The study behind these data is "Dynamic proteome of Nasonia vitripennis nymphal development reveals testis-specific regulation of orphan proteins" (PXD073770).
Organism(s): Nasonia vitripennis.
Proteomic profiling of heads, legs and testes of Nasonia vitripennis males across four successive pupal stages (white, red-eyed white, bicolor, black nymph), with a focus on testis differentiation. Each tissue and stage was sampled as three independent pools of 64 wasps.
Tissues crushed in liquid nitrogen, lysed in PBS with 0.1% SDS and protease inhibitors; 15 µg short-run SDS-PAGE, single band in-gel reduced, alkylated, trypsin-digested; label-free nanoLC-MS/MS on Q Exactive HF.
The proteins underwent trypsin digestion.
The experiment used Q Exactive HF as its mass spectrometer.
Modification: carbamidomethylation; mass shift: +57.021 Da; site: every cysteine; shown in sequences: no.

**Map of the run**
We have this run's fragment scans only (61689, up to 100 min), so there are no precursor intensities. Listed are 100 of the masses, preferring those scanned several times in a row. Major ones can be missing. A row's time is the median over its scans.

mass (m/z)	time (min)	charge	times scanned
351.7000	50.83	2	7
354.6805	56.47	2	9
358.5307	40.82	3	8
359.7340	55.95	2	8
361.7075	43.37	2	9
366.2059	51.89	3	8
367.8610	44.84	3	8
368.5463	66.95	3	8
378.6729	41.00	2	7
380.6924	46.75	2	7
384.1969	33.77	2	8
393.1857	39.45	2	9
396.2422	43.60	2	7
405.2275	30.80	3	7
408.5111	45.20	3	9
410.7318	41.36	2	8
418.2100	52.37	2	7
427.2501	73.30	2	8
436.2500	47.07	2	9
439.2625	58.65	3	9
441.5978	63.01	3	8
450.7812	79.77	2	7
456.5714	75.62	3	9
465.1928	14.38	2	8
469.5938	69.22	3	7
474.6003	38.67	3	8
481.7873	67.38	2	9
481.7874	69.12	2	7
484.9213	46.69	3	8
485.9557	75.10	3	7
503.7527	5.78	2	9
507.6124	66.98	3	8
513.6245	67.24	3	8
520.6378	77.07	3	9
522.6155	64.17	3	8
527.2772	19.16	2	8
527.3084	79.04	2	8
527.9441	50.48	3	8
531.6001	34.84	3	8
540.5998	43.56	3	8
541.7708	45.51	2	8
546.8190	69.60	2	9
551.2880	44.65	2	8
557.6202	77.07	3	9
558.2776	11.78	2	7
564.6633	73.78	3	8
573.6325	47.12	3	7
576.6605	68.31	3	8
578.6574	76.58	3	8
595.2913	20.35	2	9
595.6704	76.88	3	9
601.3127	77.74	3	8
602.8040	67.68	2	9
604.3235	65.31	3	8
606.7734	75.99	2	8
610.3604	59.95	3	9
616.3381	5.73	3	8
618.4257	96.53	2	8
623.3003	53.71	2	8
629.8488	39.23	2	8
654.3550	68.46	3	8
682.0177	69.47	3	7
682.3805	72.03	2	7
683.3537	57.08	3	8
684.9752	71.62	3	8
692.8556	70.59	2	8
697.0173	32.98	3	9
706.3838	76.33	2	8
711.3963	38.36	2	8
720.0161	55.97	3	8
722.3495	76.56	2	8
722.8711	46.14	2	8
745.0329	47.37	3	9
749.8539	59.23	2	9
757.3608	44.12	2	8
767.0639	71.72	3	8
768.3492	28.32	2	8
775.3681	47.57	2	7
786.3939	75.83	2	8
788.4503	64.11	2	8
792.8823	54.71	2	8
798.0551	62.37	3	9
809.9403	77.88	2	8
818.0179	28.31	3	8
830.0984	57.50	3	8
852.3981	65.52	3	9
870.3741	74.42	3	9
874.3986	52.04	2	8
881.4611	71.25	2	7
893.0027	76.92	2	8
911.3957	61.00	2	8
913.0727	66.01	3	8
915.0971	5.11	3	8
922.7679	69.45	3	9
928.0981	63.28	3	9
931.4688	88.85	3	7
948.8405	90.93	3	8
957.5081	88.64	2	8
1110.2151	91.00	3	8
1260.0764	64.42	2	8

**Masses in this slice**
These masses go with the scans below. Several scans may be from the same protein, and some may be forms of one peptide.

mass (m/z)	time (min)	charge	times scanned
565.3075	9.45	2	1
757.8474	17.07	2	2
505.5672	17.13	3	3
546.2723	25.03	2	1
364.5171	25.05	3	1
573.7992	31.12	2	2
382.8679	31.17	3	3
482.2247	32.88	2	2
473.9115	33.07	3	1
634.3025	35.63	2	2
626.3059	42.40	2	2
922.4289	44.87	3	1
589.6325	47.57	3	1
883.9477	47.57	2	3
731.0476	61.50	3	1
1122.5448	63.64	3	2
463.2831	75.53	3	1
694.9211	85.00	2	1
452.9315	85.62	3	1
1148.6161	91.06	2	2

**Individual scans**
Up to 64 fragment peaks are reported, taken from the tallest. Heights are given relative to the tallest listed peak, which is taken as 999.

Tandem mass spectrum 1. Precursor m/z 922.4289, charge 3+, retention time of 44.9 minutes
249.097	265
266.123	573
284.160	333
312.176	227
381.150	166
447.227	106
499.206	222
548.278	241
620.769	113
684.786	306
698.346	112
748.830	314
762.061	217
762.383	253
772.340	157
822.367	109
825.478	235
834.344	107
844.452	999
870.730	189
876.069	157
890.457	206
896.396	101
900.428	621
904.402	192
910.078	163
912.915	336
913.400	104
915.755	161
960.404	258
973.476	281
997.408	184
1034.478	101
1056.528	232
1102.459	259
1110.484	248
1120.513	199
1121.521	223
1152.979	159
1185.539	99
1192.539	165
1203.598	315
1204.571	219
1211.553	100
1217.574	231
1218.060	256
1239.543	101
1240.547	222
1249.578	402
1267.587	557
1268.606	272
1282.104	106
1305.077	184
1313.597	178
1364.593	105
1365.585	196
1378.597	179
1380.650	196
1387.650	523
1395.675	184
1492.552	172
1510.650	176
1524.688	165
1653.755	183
Peak annotations: 249.097 [b2-NH3]; 266.123 [b2]; 381.150 [b3]; 499.206 [b9++]; 684.786 [b12++]; 698.346 [y11++]; 748.830 [b13++]; 822.367 [b14++]; 834.344 [b8]; 844.452 [y7]; 876.069 [y22+++]; 915.755 [parent-H2O+++]; 960.404 [b16++]; 973.476 [y8]; 997.408 [b9]; 1056.528 [y9-CH4SO]; 1110.484 [b10]; 1120.513 [y9]; 1121.521 [y9 isotope]; 1217.574 [y21-CH4SO++]; 1239.543 [b11]; 1240.547 [y21-H2O++]; 1249.578 [y21++]; 1267.587 [y10]; 1305.077 [y22-NH3++]; 1313.597 [y22++]; 1395.675 [y11]; 1653.755 [y13]
Best candidate: HQDSAASHYIEEKFM(+15.99)EPQTETIR via the M+2 peak
Assignment confidence: confident
Alternatives: none

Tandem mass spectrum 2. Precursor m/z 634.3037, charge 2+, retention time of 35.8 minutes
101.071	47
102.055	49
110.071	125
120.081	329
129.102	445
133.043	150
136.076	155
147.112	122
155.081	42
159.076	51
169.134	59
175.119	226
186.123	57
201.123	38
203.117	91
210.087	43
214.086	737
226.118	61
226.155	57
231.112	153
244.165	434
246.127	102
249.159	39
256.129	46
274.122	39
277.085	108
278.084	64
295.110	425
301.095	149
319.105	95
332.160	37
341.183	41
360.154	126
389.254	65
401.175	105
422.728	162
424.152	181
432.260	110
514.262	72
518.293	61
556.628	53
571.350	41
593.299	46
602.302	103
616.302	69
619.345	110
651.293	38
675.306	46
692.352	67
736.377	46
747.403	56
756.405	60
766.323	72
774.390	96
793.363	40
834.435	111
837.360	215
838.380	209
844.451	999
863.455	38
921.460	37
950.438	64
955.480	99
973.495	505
Peak annotations: 101.071 [Imm-Q]; 102.055 [Imm-E]; 120.081 [Imm-F]; 175.119 [y1]; 231.112 [b2-CH4SO]; 295.110 [b2]; 360.154 [b3-CH4SO]; 389.254 [y3]; 422.728 [y7++]; 424.152 [b3]; 518.293 [y4]; 602.302 [parent-CH4SO++]; 619.345 [y5]; 747.403 [y6]; 844.451 [y7]; 955.480 [y8-H2O]; 973.495 [y8]
Best candidate: FM(+15.99)EPQTETIR
Assignment confidence: confident
Alternatives: none

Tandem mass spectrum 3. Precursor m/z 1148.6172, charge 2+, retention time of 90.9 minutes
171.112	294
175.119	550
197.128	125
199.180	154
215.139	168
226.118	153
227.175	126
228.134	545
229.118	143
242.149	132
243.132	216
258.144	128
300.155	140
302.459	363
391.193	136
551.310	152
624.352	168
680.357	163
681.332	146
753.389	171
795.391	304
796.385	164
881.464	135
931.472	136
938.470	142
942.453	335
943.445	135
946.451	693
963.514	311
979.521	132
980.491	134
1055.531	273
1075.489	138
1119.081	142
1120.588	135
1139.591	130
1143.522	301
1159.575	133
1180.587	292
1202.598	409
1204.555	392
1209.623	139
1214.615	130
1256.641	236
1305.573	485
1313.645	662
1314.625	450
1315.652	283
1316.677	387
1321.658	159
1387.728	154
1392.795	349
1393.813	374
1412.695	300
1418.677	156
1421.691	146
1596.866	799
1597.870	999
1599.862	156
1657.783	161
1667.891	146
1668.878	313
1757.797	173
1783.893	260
Peak annotations: 171.112 [b2]; 258.144 [y2-NH3]; 551.310 [y4]; 680.357 [y5]; 681.332 [b7-NH3]; 795.391 [b8]; 942.453 [y7]; 979.521 [b10]; 1055.531 [y8]; 1119.081 [y19++]; 1202.598 [y9]; 1596.866 [y13]; 1597.870 [y13 isotope]; 1667.891 [y14]
Best candidate: GLLNNDAPLALFLFDEYLQK via the M+2 peak
Assignment confidence: fairly confident
Alternatives: GLLN(+0.98)NDAPLALFLFDEYLQK via the M+1 peak (doubtful); GLLNN(+0.98)DAPLALFLFDEYLQK via the M+1 peak (doubtful)
The extra dalton could be deamidation or an isotope peak.

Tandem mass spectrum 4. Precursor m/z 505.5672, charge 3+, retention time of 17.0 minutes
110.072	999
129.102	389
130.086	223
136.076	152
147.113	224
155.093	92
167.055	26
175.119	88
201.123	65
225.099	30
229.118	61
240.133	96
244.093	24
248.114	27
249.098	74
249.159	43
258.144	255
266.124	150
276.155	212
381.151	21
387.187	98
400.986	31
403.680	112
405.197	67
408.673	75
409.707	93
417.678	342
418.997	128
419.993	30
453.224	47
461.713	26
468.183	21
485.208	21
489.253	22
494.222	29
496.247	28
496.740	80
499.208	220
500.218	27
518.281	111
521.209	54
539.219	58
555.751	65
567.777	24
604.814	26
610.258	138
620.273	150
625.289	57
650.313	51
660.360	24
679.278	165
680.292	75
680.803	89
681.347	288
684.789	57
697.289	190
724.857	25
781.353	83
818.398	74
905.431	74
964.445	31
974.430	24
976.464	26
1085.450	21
Peak annotations: 110.072 [Imm-H]; 129.102 [y1-H2O]; 130.086 [y1-NH3]; 136.076 [Imm-Y]; 147.113 [y1]; 225.099 [internal-SH]; 244.093 [internal-QD]; 248.114 [b2-H2O]; 249.098 [b2-NH3]; 258.144 [y2-H2O]; 266.124 [b2]; 276.155 [y2]; 381.151 [b3]; 387.187 [y3-H2O]; 405.197 [y3]; 408.673 [b8-H2O++]; 409.707 [y6++]; 417.678 [b8++]; 453.224 [y7++]; 468.183 [b4]; 499.208 [b9++]; 518.281 [y4]; 521.209 [b5-H2O]; 539.219 [b5]; 555.751 [b10++]; 567.777 [y10++]; 610.258 [b6]; 620.273 [b11++]; 625.289 [y11++]; 679.278 [b7-H2O]; 680.803 [y12-NH3++]; 681.347 [y5]; 684.789 [b12++]; 697.289 [b7]; 818.398 [y6]; 905.431 [y7]; 976.464 [y8]
Best candidate: HQDSAASHYIEEK
Assignment confidence: confident
Alternatives: none

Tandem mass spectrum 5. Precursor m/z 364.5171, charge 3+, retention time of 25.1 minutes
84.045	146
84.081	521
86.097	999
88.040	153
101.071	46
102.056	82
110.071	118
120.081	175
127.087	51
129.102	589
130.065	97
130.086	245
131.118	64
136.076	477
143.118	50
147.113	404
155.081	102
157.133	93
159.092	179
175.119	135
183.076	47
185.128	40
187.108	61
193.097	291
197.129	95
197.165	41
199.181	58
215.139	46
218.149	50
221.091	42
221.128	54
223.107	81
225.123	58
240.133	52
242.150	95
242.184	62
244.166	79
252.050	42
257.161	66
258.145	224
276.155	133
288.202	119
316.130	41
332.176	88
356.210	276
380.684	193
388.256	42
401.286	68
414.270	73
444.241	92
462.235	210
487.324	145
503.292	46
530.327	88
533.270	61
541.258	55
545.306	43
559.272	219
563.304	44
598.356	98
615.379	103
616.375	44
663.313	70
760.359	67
Peak annotations: 84.045 [Imm-E-H2O]; 84.081 [Imm-K-NH3]; 86.097 [Imm-L/I]; 88.040 [Imm-D]; 102.056 [Imm-E]; 129.102 [y1-H2O]; 130.086 [y1-NH3]; 147.113 [y1]; 159.092 [Imm-W]; 223.107 [y3-NH3++]; 242.184 [b2]; 258.145 [y2-H2O]; 276.155 [y2]; 444.241 [b4]; 462.235 [y3]; 533.270 [y4]; 541.258 [b5-H2O]; 559.272 [b5]
Best candidate: KLSDDAWEK
Assignment confidence: confident
Alternatives: none

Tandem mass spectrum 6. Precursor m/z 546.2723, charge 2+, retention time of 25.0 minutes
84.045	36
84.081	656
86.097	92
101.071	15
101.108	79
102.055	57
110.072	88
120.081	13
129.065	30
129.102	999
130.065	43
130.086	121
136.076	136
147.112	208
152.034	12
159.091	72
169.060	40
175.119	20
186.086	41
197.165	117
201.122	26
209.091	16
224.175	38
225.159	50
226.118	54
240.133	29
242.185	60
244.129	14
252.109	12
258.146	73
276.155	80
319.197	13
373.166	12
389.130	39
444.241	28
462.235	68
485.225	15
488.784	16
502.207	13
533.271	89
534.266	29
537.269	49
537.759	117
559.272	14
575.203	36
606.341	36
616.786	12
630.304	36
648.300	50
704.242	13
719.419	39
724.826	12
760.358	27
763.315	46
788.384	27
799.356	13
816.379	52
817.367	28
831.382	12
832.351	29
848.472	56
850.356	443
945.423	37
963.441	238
The same neutral mass as scan 5, at another charge and at about the same time. The peaks in common include that scan's b2, b4, b5, y1, y2, y3 and y4.
Peak annotations: 84.045 [Imm-E-H2O]; 84.081 [Imm-K-NH3]; 86.097 [Imm-L/I]; 101.108 [a1]; 102.055 [Imm-E]; 129.102 [y1-H2O]; 130.086 [y1-NH3]; 147.112 [y1]; 159.091 [Imm-W]; 201.122 [internal-LS]; 224.175 [b2-H2O]; 225.159 [b2-NH3]; 242.185 [b2]; 258.146 [y2-H2O]; 276.155 [y2]; 373.166 [y6-H2O++]; 389.130 [internal-SDDA]; 444.241 [b4]; 462.235 [y3]; 533.271 [y4]; 537.269 [parent-H2O++]; 537.759 [parent-NH3++]; 559.272 [b5]; 630.304 [b6]; 648.300 [y5]; 763.315 [y6]; 799.356 [b7-NH3]; 816.379 [b7]; 832.351 [y7-H2O]; 850.356 [y7]; 945.423 [b8]; 963.441 [y8]
Best candidate: KLSDDAWEK
Assignment confidence: confident
Alternatives: none

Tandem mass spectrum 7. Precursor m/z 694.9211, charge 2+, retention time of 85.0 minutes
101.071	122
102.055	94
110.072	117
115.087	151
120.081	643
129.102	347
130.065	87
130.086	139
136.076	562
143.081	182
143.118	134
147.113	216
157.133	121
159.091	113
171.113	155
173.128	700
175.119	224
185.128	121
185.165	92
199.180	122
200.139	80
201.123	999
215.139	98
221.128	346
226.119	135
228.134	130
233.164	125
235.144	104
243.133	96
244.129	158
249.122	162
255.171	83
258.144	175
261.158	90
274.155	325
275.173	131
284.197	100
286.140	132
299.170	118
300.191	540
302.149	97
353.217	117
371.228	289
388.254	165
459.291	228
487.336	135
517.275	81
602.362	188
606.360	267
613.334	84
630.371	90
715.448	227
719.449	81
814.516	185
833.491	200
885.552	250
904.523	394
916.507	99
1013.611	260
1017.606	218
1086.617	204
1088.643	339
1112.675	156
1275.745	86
Peak annotations: no assignments
Best candidate: no reliable match
A peptide near this m/z would explain some peaks: AATFEDGLYVQAVIDALKR [z=3] - 143.081 [b2]; 175.119 [y1]; 244.129 [b3]; 487.336 [y4]; 602.362 [y5]; 715.448 [y6]; 814.516 [y7]; 885.552 [y8]; 1013.611 [y9]; 1112.675 [y10]; 1275.745 [y11]

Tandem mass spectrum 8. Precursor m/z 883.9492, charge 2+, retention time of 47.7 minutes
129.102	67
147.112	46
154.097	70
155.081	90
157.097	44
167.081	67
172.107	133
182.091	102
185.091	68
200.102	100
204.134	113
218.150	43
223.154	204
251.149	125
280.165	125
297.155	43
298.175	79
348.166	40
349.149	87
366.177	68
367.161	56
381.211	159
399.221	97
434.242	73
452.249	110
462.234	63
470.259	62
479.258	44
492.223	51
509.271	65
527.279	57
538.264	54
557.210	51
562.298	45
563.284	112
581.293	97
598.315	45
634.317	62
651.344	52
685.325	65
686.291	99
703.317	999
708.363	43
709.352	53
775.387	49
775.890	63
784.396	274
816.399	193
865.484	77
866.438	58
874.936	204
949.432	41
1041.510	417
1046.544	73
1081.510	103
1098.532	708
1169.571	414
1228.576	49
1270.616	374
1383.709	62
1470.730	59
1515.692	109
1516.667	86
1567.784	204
Peak annotations: 129.102 [y1-H2O]; 147.112 [y1]; 155.081 [internal-GP]; 157.097 [internal-PS-CO]; 167.081 [internal-PS-H2O]; 172.107 [a2]; 182.091 [b2-H2O]; 185.091 [internal-PS]; 200.102 [b2]; 218.150 [y2]; 280.165 [internal-PSL-H2O]; 297.155 [b3]; 298.175 [internal-PSL]; 366.177 [b4-H2O]; 367.161 [b4-NH3]; 399.221 [internal-PSLT]; 470.259 [internal-PSLTA]; 479.258 [b5-H2O]; 492.223 [y4]; 527.279 [internal-PSLTAG]; 557.210 [internal-PNCNA]; 581.293 [b6-NH3]; 598.315 [b6]; 651.344 [b7-H2O]; 686.291 [y6-NH3]; 703.317 [y6]; 708.363 [b8-H2O]; 709.352 [b8-NH3]; 775.387 [y15-H2O++]; 775.890 [y15-NH3++]; 784.396 [y15++]; 816.399 [y7]; 874.936 [parent-H2O++]; 1041.510 [y9]; 1081.510 [y10-NH3]; 1098.532 [y10]; 1169.571 [y11]; 1270.616 [y12]; 1383.709 [y13]; 1470.730 [y14]; 1567.784 [y15]
Best candidate: QAPSLTAGPQLPNCNAK
Assignment confidence: confident
Alternatives: none
Probably mixed in: HIDTAFTYGNEEAIGK [z=2] - 204.134 [y2]; 251.149 [b2]; 538.264 [b5]; 685.325 [b6]; 949.432 [b8]; 1228.576 [y11]; 1515.692 [y14]

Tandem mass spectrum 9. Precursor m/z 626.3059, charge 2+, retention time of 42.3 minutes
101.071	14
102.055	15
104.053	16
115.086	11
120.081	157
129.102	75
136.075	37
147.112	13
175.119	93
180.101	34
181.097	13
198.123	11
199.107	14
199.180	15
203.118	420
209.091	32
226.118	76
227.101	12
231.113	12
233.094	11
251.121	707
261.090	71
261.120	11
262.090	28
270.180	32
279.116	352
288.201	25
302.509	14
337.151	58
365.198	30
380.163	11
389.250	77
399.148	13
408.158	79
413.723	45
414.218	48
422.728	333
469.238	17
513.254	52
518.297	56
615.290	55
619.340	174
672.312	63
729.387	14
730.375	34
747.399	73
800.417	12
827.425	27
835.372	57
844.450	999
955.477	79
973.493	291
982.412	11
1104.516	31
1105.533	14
Compared with scan 2, this peptide measures about 16.00 Da lighter. Recurring here: scan 2's y1, y3, y4, y5, y6, y7, y7++ and y8. Moved by the same mass: that scan's b2 to 279.116, b3 to 408.158.
Peak annotations: 101.071 [Imm-Q]; 102.055 [Imm-E]; 104.053 [Imm-M]; 120.081 [Imm-F]; 175.119 [y1]; 198.123 [internal-PQ-CO]; 199.107 [internal-EP-CO]; 209.091 [internal-EP-H2O]; 226.118 [internal-PQ]; 227.101 [internal-EP]; 233.094 [internal-ME-CO]; 251.121 [a2]; 261.090 [internal-ME]; 279.116 [b2]; 288.201 [y2]; 365.198 [y6-H2O++]; 380.163 [a3]; 389.250 [y3]; 408.158 [b3]; 413.723 [y7-H2O++]; 414.218 [y7-NH3++]; 422.728 [y7++]; 518.297 [y4]; 619.340 [y5]; 729.387 [y6-H2O]; 730.375 [y6-NH3]; 747.399 [y6]; 827.425 [y7-NH3]; 844.450 [y7]; 955.477 [y8-H2O]; 973.493 [y8]
Best candidate: FMEPQTETIR
Assignment confidence: confident
Alternatives: none
Probably mixed in: GVLM(+15.99)YGPPGCGK [z=2] - 147.112 [y1]; 270.180 [b3]; 615.290 [y6]; 672.312 [y7]; 835.372 [y8]; 982.412 [y9]

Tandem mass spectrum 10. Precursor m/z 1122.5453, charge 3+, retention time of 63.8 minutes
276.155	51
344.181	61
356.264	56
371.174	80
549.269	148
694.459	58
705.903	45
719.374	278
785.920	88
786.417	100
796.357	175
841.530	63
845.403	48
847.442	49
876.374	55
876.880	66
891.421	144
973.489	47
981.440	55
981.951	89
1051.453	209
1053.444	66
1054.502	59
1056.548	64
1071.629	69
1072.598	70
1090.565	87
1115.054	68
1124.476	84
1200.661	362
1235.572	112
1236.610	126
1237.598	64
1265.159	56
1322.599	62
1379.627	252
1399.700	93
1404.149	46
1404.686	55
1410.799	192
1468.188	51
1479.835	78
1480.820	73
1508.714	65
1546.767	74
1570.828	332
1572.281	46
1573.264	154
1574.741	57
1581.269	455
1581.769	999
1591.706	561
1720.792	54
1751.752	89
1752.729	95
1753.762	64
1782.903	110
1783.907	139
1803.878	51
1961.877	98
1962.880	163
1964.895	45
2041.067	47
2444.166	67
Peak annotations: no assignments
Best candidate: unidentified

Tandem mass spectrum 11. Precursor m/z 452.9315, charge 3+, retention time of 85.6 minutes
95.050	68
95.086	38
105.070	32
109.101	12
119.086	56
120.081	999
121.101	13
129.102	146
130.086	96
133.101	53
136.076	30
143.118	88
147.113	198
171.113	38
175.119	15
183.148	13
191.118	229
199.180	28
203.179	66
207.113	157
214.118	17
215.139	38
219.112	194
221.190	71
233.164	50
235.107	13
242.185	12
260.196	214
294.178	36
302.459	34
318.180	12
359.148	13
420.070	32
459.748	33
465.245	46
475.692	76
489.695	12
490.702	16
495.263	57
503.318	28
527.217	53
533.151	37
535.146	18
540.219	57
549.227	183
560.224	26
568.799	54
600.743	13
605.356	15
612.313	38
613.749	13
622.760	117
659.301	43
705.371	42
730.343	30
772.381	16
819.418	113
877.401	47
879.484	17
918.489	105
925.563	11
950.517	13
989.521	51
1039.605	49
Peak annotations: no assignments
Best candidate: unassigned

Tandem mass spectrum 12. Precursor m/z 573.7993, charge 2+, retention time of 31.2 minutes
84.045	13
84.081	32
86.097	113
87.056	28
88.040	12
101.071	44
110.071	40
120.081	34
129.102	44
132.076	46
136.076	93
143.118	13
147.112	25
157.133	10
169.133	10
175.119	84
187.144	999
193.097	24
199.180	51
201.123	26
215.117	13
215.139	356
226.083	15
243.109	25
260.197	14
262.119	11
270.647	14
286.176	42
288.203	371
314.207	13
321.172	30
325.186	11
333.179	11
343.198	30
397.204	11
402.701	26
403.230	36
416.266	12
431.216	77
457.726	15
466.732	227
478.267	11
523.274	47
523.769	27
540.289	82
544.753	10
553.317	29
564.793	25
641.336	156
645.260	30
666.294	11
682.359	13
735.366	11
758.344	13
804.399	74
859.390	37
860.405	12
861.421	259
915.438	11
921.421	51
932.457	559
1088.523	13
Peak annotations: 86.097 [Imm-L/I]; 88.040 [Imm-D]; 110.071 [Imm-H]; 136.076 [Imm-Y]; 175.119 [y1]; 187.144 [a2]; 215.139 [b2]; 286.176 [b3]; 288.203 [y2]; 321.172 [y5++]; 325.186 [b4-H2O]; 343.198 [b4]; 402.701 [y6++]; 403.230 [y3]; 431.216 [y7++]; 457.726 [y8-H2O++]; 466.732 [y8++]; 523.274 [y9++]; 540.289 [y4]; 564.793 [parent-H2O++]; 641.336 [y5]; 804.399 [y6]; 859.390 [b8]; 861.421 [y7]; 915.438 [y8-NH3]; 932.457 [y8]
Best candidate: TLAGYTHDLR
Assignment confidence: confident
Alternatives: none

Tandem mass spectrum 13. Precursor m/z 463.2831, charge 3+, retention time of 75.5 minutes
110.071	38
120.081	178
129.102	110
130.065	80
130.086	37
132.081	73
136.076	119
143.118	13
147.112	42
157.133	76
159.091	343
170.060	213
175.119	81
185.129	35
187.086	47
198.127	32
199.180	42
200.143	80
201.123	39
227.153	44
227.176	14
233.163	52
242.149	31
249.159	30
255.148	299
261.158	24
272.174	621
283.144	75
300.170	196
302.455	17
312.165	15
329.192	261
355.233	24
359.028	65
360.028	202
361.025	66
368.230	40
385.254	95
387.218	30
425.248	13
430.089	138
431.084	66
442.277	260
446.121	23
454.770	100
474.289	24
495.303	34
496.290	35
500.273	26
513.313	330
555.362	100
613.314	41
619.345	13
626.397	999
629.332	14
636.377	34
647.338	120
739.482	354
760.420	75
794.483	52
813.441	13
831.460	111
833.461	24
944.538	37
Peak annotations: 120.081 [Imm-F]; 157.133 [internal-IA-CO]; 175.119 [y1]; 185.129 [internal-IA]; 199.180 [internal-IL-CO]; 227.176 [internal-IL]; 233.163 [internal-FI-CO]; 255.148 [y2-NH3]; 261.158 [internal-FI]; 272.174 [y2]; 312.165 [y3-NH3]; 329.192 [y3]; 355.233 [internal-AILG]; 425.248 [y4-NH3]; 442.277 [y4]; 500.273 [b4]; 555.362 [y5]; 619.345 [a5]; 626.397 [y6]; 629.332 [b5-H2O]; 647.338 [b5]; 739.482 [y7]; 760.420 [b6]; 813.441 [b7-H2O]; 831.460 [b7]; 944.538 [b8]
Best candidate: KLEEFIAILGPR via the M+2 peak
Assignment confidence: fairly confident
Alternatives: none

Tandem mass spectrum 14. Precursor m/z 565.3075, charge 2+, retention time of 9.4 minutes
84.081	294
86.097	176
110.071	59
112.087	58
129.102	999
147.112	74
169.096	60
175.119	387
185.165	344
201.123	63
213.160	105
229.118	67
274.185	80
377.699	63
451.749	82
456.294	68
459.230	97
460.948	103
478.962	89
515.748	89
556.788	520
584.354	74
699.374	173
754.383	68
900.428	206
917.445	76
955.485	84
Peak annotations: no assignments
Best candidate: not identified

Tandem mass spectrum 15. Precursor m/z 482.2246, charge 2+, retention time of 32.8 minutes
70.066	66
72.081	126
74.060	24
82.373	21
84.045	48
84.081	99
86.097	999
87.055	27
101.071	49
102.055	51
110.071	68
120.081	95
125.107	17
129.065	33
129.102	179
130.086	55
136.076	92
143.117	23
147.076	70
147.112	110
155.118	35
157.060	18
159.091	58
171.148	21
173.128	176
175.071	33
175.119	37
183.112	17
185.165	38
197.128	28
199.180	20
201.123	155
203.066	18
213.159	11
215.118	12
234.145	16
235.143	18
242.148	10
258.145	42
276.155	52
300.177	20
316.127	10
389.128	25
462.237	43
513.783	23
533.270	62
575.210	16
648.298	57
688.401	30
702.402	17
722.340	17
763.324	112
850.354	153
Against scan 5, this peptide measures about 128.09 Da lighter. Shared peaks include that scan's y1, y2, y3 and y4.
Peak annotations: 84.045 [Imm-E-H2O]; 84.081 [Imm-K-NH3]; 86.097 [Imm-L/I]; 102.055 [Imm-E]; 129.102 [y1-H2O]; 130.086 [y1-NH3]; 147.112 [y1]; 159.091 [Imm-W]; 173.128 [a2]; 175.071 [internal-SD-CO]; 183.112 [b2-H2O]; 201.123 [b2]; 203.066 [internal-SD]; 258.145 [y2-H2O]; 276.155 [y2]; 316.127 [internal-WE]; 389.128 [internal-SDDA]; 462.237 [y3]; 533.270 [y4]; 648.298 [y5]; 763.324 [y6]; 850.354 [y7]
Best candidate: LSDDAWEK
Assignment confidence: confident
Alternatives: none

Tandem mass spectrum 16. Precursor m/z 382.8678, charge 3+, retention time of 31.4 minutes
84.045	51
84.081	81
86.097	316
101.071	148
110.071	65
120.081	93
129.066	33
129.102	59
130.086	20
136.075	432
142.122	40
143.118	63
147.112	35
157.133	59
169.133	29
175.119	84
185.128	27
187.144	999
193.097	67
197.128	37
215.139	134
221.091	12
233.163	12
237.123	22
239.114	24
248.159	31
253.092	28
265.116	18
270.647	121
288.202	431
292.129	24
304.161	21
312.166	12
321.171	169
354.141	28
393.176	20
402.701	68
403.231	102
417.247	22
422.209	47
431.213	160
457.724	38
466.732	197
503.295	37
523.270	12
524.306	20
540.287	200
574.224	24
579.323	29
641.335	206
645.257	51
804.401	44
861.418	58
The same neutral mass as scan 12, at another charge and at about the same time. Shared peaks include that scan's y5, y5++, y6, y6++, y7, y7++, y8++ and y9++.
Peak annotations: 86.097 [Imm-L/I]; 101.071 [internal-AG-CO]; 110.071 [Imm-H]; 129.066 [internal-AG]; 136.075 [Imm-Y]; 157.133 [internal-LA-CO]; 175.119 [y1]; 185.128 [internal-LA]; 187.144 [a2]; 193.097 [internal-GY-CO]; 197.128 [b2-H2O]; 215.139 [b2]; 221.091 [internal-GY]; 237.123 [internal-YT-CO]; 239.114 [internal-TH]; 253.092 [internal-HD]; 265.116 [internal-YT]; 270.647 [y4++]; 288.202 [y2]; 292.129 [internal-AGY]; 312.166 [y5-H2O++]; 321.171 [y5++]; 354.141 [internal-THD]; 393.176 [internal-AGYT]; 402.701 [y6++]; 403.231 [y3]; 422.209 [y7-H2O++]; 431.213 [y7++]; 457.724 [y8-H2O++]; 466.732 [y8++]; 523.270 [y9++]; 540.287 [y4]; 641.335 [y5]; 804.401 [y6]; 861.418 [y7]
Best candidate: TLAGYTHDLR
Assignment confidence: confident
Alternatives: none

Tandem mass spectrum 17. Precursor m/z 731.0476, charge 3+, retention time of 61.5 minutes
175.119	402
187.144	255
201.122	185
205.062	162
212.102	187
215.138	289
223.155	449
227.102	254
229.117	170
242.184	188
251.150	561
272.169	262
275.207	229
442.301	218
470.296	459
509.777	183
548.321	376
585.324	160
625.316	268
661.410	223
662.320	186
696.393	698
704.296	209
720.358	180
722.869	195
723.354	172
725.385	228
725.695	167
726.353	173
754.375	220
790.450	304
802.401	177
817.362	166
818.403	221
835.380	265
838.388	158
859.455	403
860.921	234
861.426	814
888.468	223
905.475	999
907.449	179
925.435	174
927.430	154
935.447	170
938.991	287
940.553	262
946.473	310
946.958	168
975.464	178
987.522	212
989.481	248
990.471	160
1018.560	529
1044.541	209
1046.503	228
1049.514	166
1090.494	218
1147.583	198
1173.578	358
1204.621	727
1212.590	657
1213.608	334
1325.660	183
Peak annotations: 201.122 [internal-ID-CO]; 227.102 [internal-PE]; 229.117 [internal-ID]; 242.184 [b2]; 275.207 [y2]; 442.301 [a4]; 470.296 [b4]; 509.777 [y8++]; 548.321 [y4]; 661.410 [y5]; 696.393 [b6]; 790.450 [y6]; 859.455 [b7]; 861.426 [y14++]; 905.475 [y7]; 975.464 [y16++]; 987.522 [b8]; 1018.560 [y8]; 1044.541 [b9]; 1147.583 [y9]; 1173.578 [b10]; 1204.621 [y10]
Best candidate: KIDLPEYQGEIDEICIKK
Assignment confidence: confident
Alternatives: none

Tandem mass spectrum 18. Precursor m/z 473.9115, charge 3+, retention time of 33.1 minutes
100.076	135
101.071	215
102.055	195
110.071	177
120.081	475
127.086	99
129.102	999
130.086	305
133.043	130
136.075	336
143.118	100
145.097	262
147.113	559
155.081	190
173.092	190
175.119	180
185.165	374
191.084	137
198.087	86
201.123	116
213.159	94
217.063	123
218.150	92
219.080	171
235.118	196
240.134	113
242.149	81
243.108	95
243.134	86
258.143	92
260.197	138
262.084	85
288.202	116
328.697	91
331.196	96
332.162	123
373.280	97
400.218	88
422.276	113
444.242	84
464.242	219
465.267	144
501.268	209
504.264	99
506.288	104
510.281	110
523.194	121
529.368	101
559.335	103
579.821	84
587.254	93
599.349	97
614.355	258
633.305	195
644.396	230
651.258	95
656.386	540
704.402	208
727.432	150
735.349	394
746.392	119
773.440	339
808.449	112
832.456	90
Peak annotations: 101.071 [Imm-Q]; 110.071 [Imm-H]; 120.081 [Imm-F]; 129.102 [y1-H2O]; 130.086 [y1-NH3]; 147.113 [y1]; 198.087 [b2-CH4SO]; 262.084 [b2]; 328.697 [y5++]; 422.276 [y3]; 506.288 [y8++]; 510.281 [internal-PHFK]; 523.194 [b4]; 559.335 [y4]; 579.821 [y9++]; 587.254 [b5-CH4SO]; 651.258 [b5]; 656.386 [y5]
Best candidate: M(+15.99)NFNQLPHFKK
Assignment confidence: confident
Alternatives: none
Probably mixed in: M(+15.99)ALLGPEAK [z=2] - 218.150 [y2]; 219.080 [b2]; 332.162 [b3]; 444.242 [y4]; 501.268 [y5]; 727.432 [y7]

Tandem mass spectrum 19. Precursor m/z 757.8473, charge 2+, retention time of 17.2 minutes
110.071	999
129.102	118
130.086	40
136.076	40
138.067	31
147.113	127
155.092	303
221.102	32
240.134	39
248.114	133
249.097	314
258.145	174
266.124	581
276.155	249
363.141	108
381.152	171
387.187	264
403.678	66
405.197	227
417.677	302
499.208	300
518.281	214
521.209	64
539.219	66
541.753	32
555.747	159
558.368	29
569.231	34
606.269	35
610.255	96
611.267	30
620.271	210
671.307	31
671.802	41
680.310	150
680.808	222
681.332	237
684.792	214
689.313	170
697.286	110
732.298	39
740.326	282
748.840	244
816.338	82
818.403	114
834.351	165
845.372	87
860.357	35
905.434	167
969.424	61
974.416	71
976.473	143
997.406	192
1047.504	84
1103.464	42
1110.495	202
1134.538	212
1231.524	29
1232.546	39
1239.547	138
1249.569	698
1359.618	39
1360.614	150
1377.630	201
The same neutral mass as scan 4, in a different charge state and at about the same time. Shared peaks include that scan's b12++, y1, y2, y3, y4, y6, y7 and y8.
Peak annotations: 110.071 [Imm-H]; 129.102 [y1-H2O]; 130.086 [y1-NH3]; 136.076 [Imm-Y]; 147.113 [y1]; 248.114 [b2-H2O]; 249.097 [b2-NH3]; 258.145 [y2-H2O]; 266.124 [b2]; 276.155 [y2]; 363.141 [b3-H2O]; 381.152 [b3]; 387.187 [y3-H2O]; 405.197 [y3]; 417.677 [b8++]; 499.208 [b9++]; 518.281 [y4]; 521.209 [b5-H2O]; 539.219 [b5]; 555.747 [b10++]; 610.255 [b6]; 611.267 [b11-H2O++]; 620.271 [b11++]; 680.310 [y12-H2O++]; 680.808 [y12-NH3++]; 684.792 [b12++]; 689.313 [y12++]; 697.286 [b7]; 748.840 [parent-H2O++]; 816.338 [b8-H2O]; 818.403 [y6]; 834.351 [b8]; 905.434 [y7]; 976.473 [y8]; 997.406 [b9]; 1047.504 [y9]; 1110.495 [b10]; 1134.538 [y10]; 1232.546 [y11-NH3]; 1239.547 [b11]; 1249.569 [y11]; 1359.618 [y12-H2O]; 1360.614 [y12-NH3]; 1377.630 [y12]
Best candidate: HQDSAASHYIEEK
Assignment confidence: confident
Alternatives: none

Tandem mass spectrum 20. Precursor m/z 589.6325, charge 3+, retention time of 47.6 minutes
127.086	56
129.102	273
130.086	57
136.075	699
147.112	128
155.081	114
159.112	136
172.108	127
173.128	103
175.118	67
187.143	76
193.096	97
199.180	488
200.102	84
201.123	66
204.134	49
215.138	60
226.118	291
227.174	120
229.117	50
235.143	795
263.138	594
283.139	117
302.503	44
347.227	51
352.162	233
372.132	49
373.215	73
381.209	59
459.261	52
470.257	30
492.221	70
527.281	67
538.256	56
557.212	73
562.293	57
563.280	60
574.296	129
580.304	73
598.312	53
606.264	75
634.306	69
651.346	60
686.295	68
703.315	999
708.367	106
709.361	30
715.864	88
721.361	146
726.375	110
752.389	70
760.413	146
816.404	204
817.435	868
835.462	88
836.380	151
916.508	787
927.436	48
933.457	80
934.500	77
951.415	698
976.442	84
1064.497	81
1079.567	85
The same neutral mass as scan 8, at another charge and at about the same time. The peaks in common include scan 8's b2, b6, y1, y4, y6 and y7.
Peak annotations: 129.102 [y1-H2O]; 130.086 [y1-NH3]; 147.112 [y1]; 172.108 [a2]; 200.102 [b2]; 201.123 [y2-NH3]; 226.118 [internal-AGP]; 283.139 [internal-GPQ]; 352.162 [y6++]; 372.132 [internal-PNC]; 470.257 [internal-PSLTA]; 492.221 [y4]; 527.281 [internal-PSLTAG]; 557.212 [internal-PNCNA]; 580.304 [b6-H2O]; 598.312 [b6]; 606.264 [y5]; 651.346 [b7-H2O]; 686.295 [y6-NH3]; 703.315 [y6]; 708.367 [b8-H2O]; 726.375 [b8]; 816.404 [y7]; 927.436 [y8-NH3]
Best candidate: QAPSLTAGPQLPNCNAK
Assignment confidence: confident
Alternatives: none

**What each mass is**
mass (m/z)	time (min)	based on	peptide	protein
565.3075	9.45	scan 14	not assigned	-
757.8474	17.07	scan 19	HQDSAASHYIEEK	Ferritin (A0A7M7R1Q0)
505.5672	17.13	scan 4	HQDSAASHYIEEK	Ferritin (A0A7M7R1Q0)
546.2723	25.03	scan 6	KLSDDAWEK	Ferritin (A0A7M7R1Q0)
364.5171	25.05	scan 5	KLSDDAWEK	Ferritin (A0A7M7R1Q0)
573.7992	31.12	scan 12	TLAGYTHDLR	Ferritin (A0A7M7R1Q0)
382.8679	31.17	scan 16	TLAGYTHDLR	Ferritin (A0A7M7R1Q0)
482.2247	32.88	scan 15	LSDDAWEK	Ferritin (A0A7M7R1Q0)
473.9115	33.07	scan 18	M(+15.99)NFNQLPHFKK	Ferritin (A0A7M7R1Q0)
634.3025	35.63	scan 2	FM(+15.99)EPQTETIR	Ferritin (A0A7M7R1Q0)
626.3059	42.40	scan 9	FMEPQTETIR	Ferritin (A0A7M7R1Q0)
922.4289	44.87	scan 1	HQDSAASHYIEEKFM(+15.99)EPQTETIR via the M+2 peak	Ferritin (A0A7M7R1Q0)
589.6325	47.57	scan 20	QAPSLTAGPQLPNCNAK	Ferritin (A0A7M7R1Q0)
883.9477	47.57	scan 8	QAPSLTAGPQLPNCNAK	Ferritin (A0A7M7R1Q0)
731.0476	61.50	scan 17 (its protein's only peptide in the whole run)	KIDLPEYQGEIDEICIKK	Inosine triphosphate pyrophosphatase (A0A7M7GE51) (rests on one peptide)
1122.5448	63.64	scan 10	not assigned	-
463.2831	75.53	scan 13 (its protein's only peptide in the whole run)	KLEEFIAILGPR via the M+2 peak	Inosine triphosphate pyrophosphatase (A0A7M7GE51) (rests on one peptide)
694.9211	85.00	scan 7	not assigned	-
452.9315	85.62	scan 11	not assigned	-
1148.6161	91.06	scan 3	GLLNNDAPLALFLFDEYLQK via the M+2 peak	Ferritin (A0A7M7R1Q0)

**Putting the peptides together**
- Scans 1, 2, 3, 4, 5, 6, 8, 9, 12, 15, 16, 18, 19 and 20: 9 peptides of Ferritin (100122197, A0A7M7R1Q0). These scans cover residues 31-47, 95-103, 118-128 and 167-219 of its 221 residues.
- Scans 13 and 17: 2 peptides of Inosine triphosphate pyrophosphatase (100114157, A0A7M7GE51). These scans cover residues 29-40 and 49-66 of its 208 residues.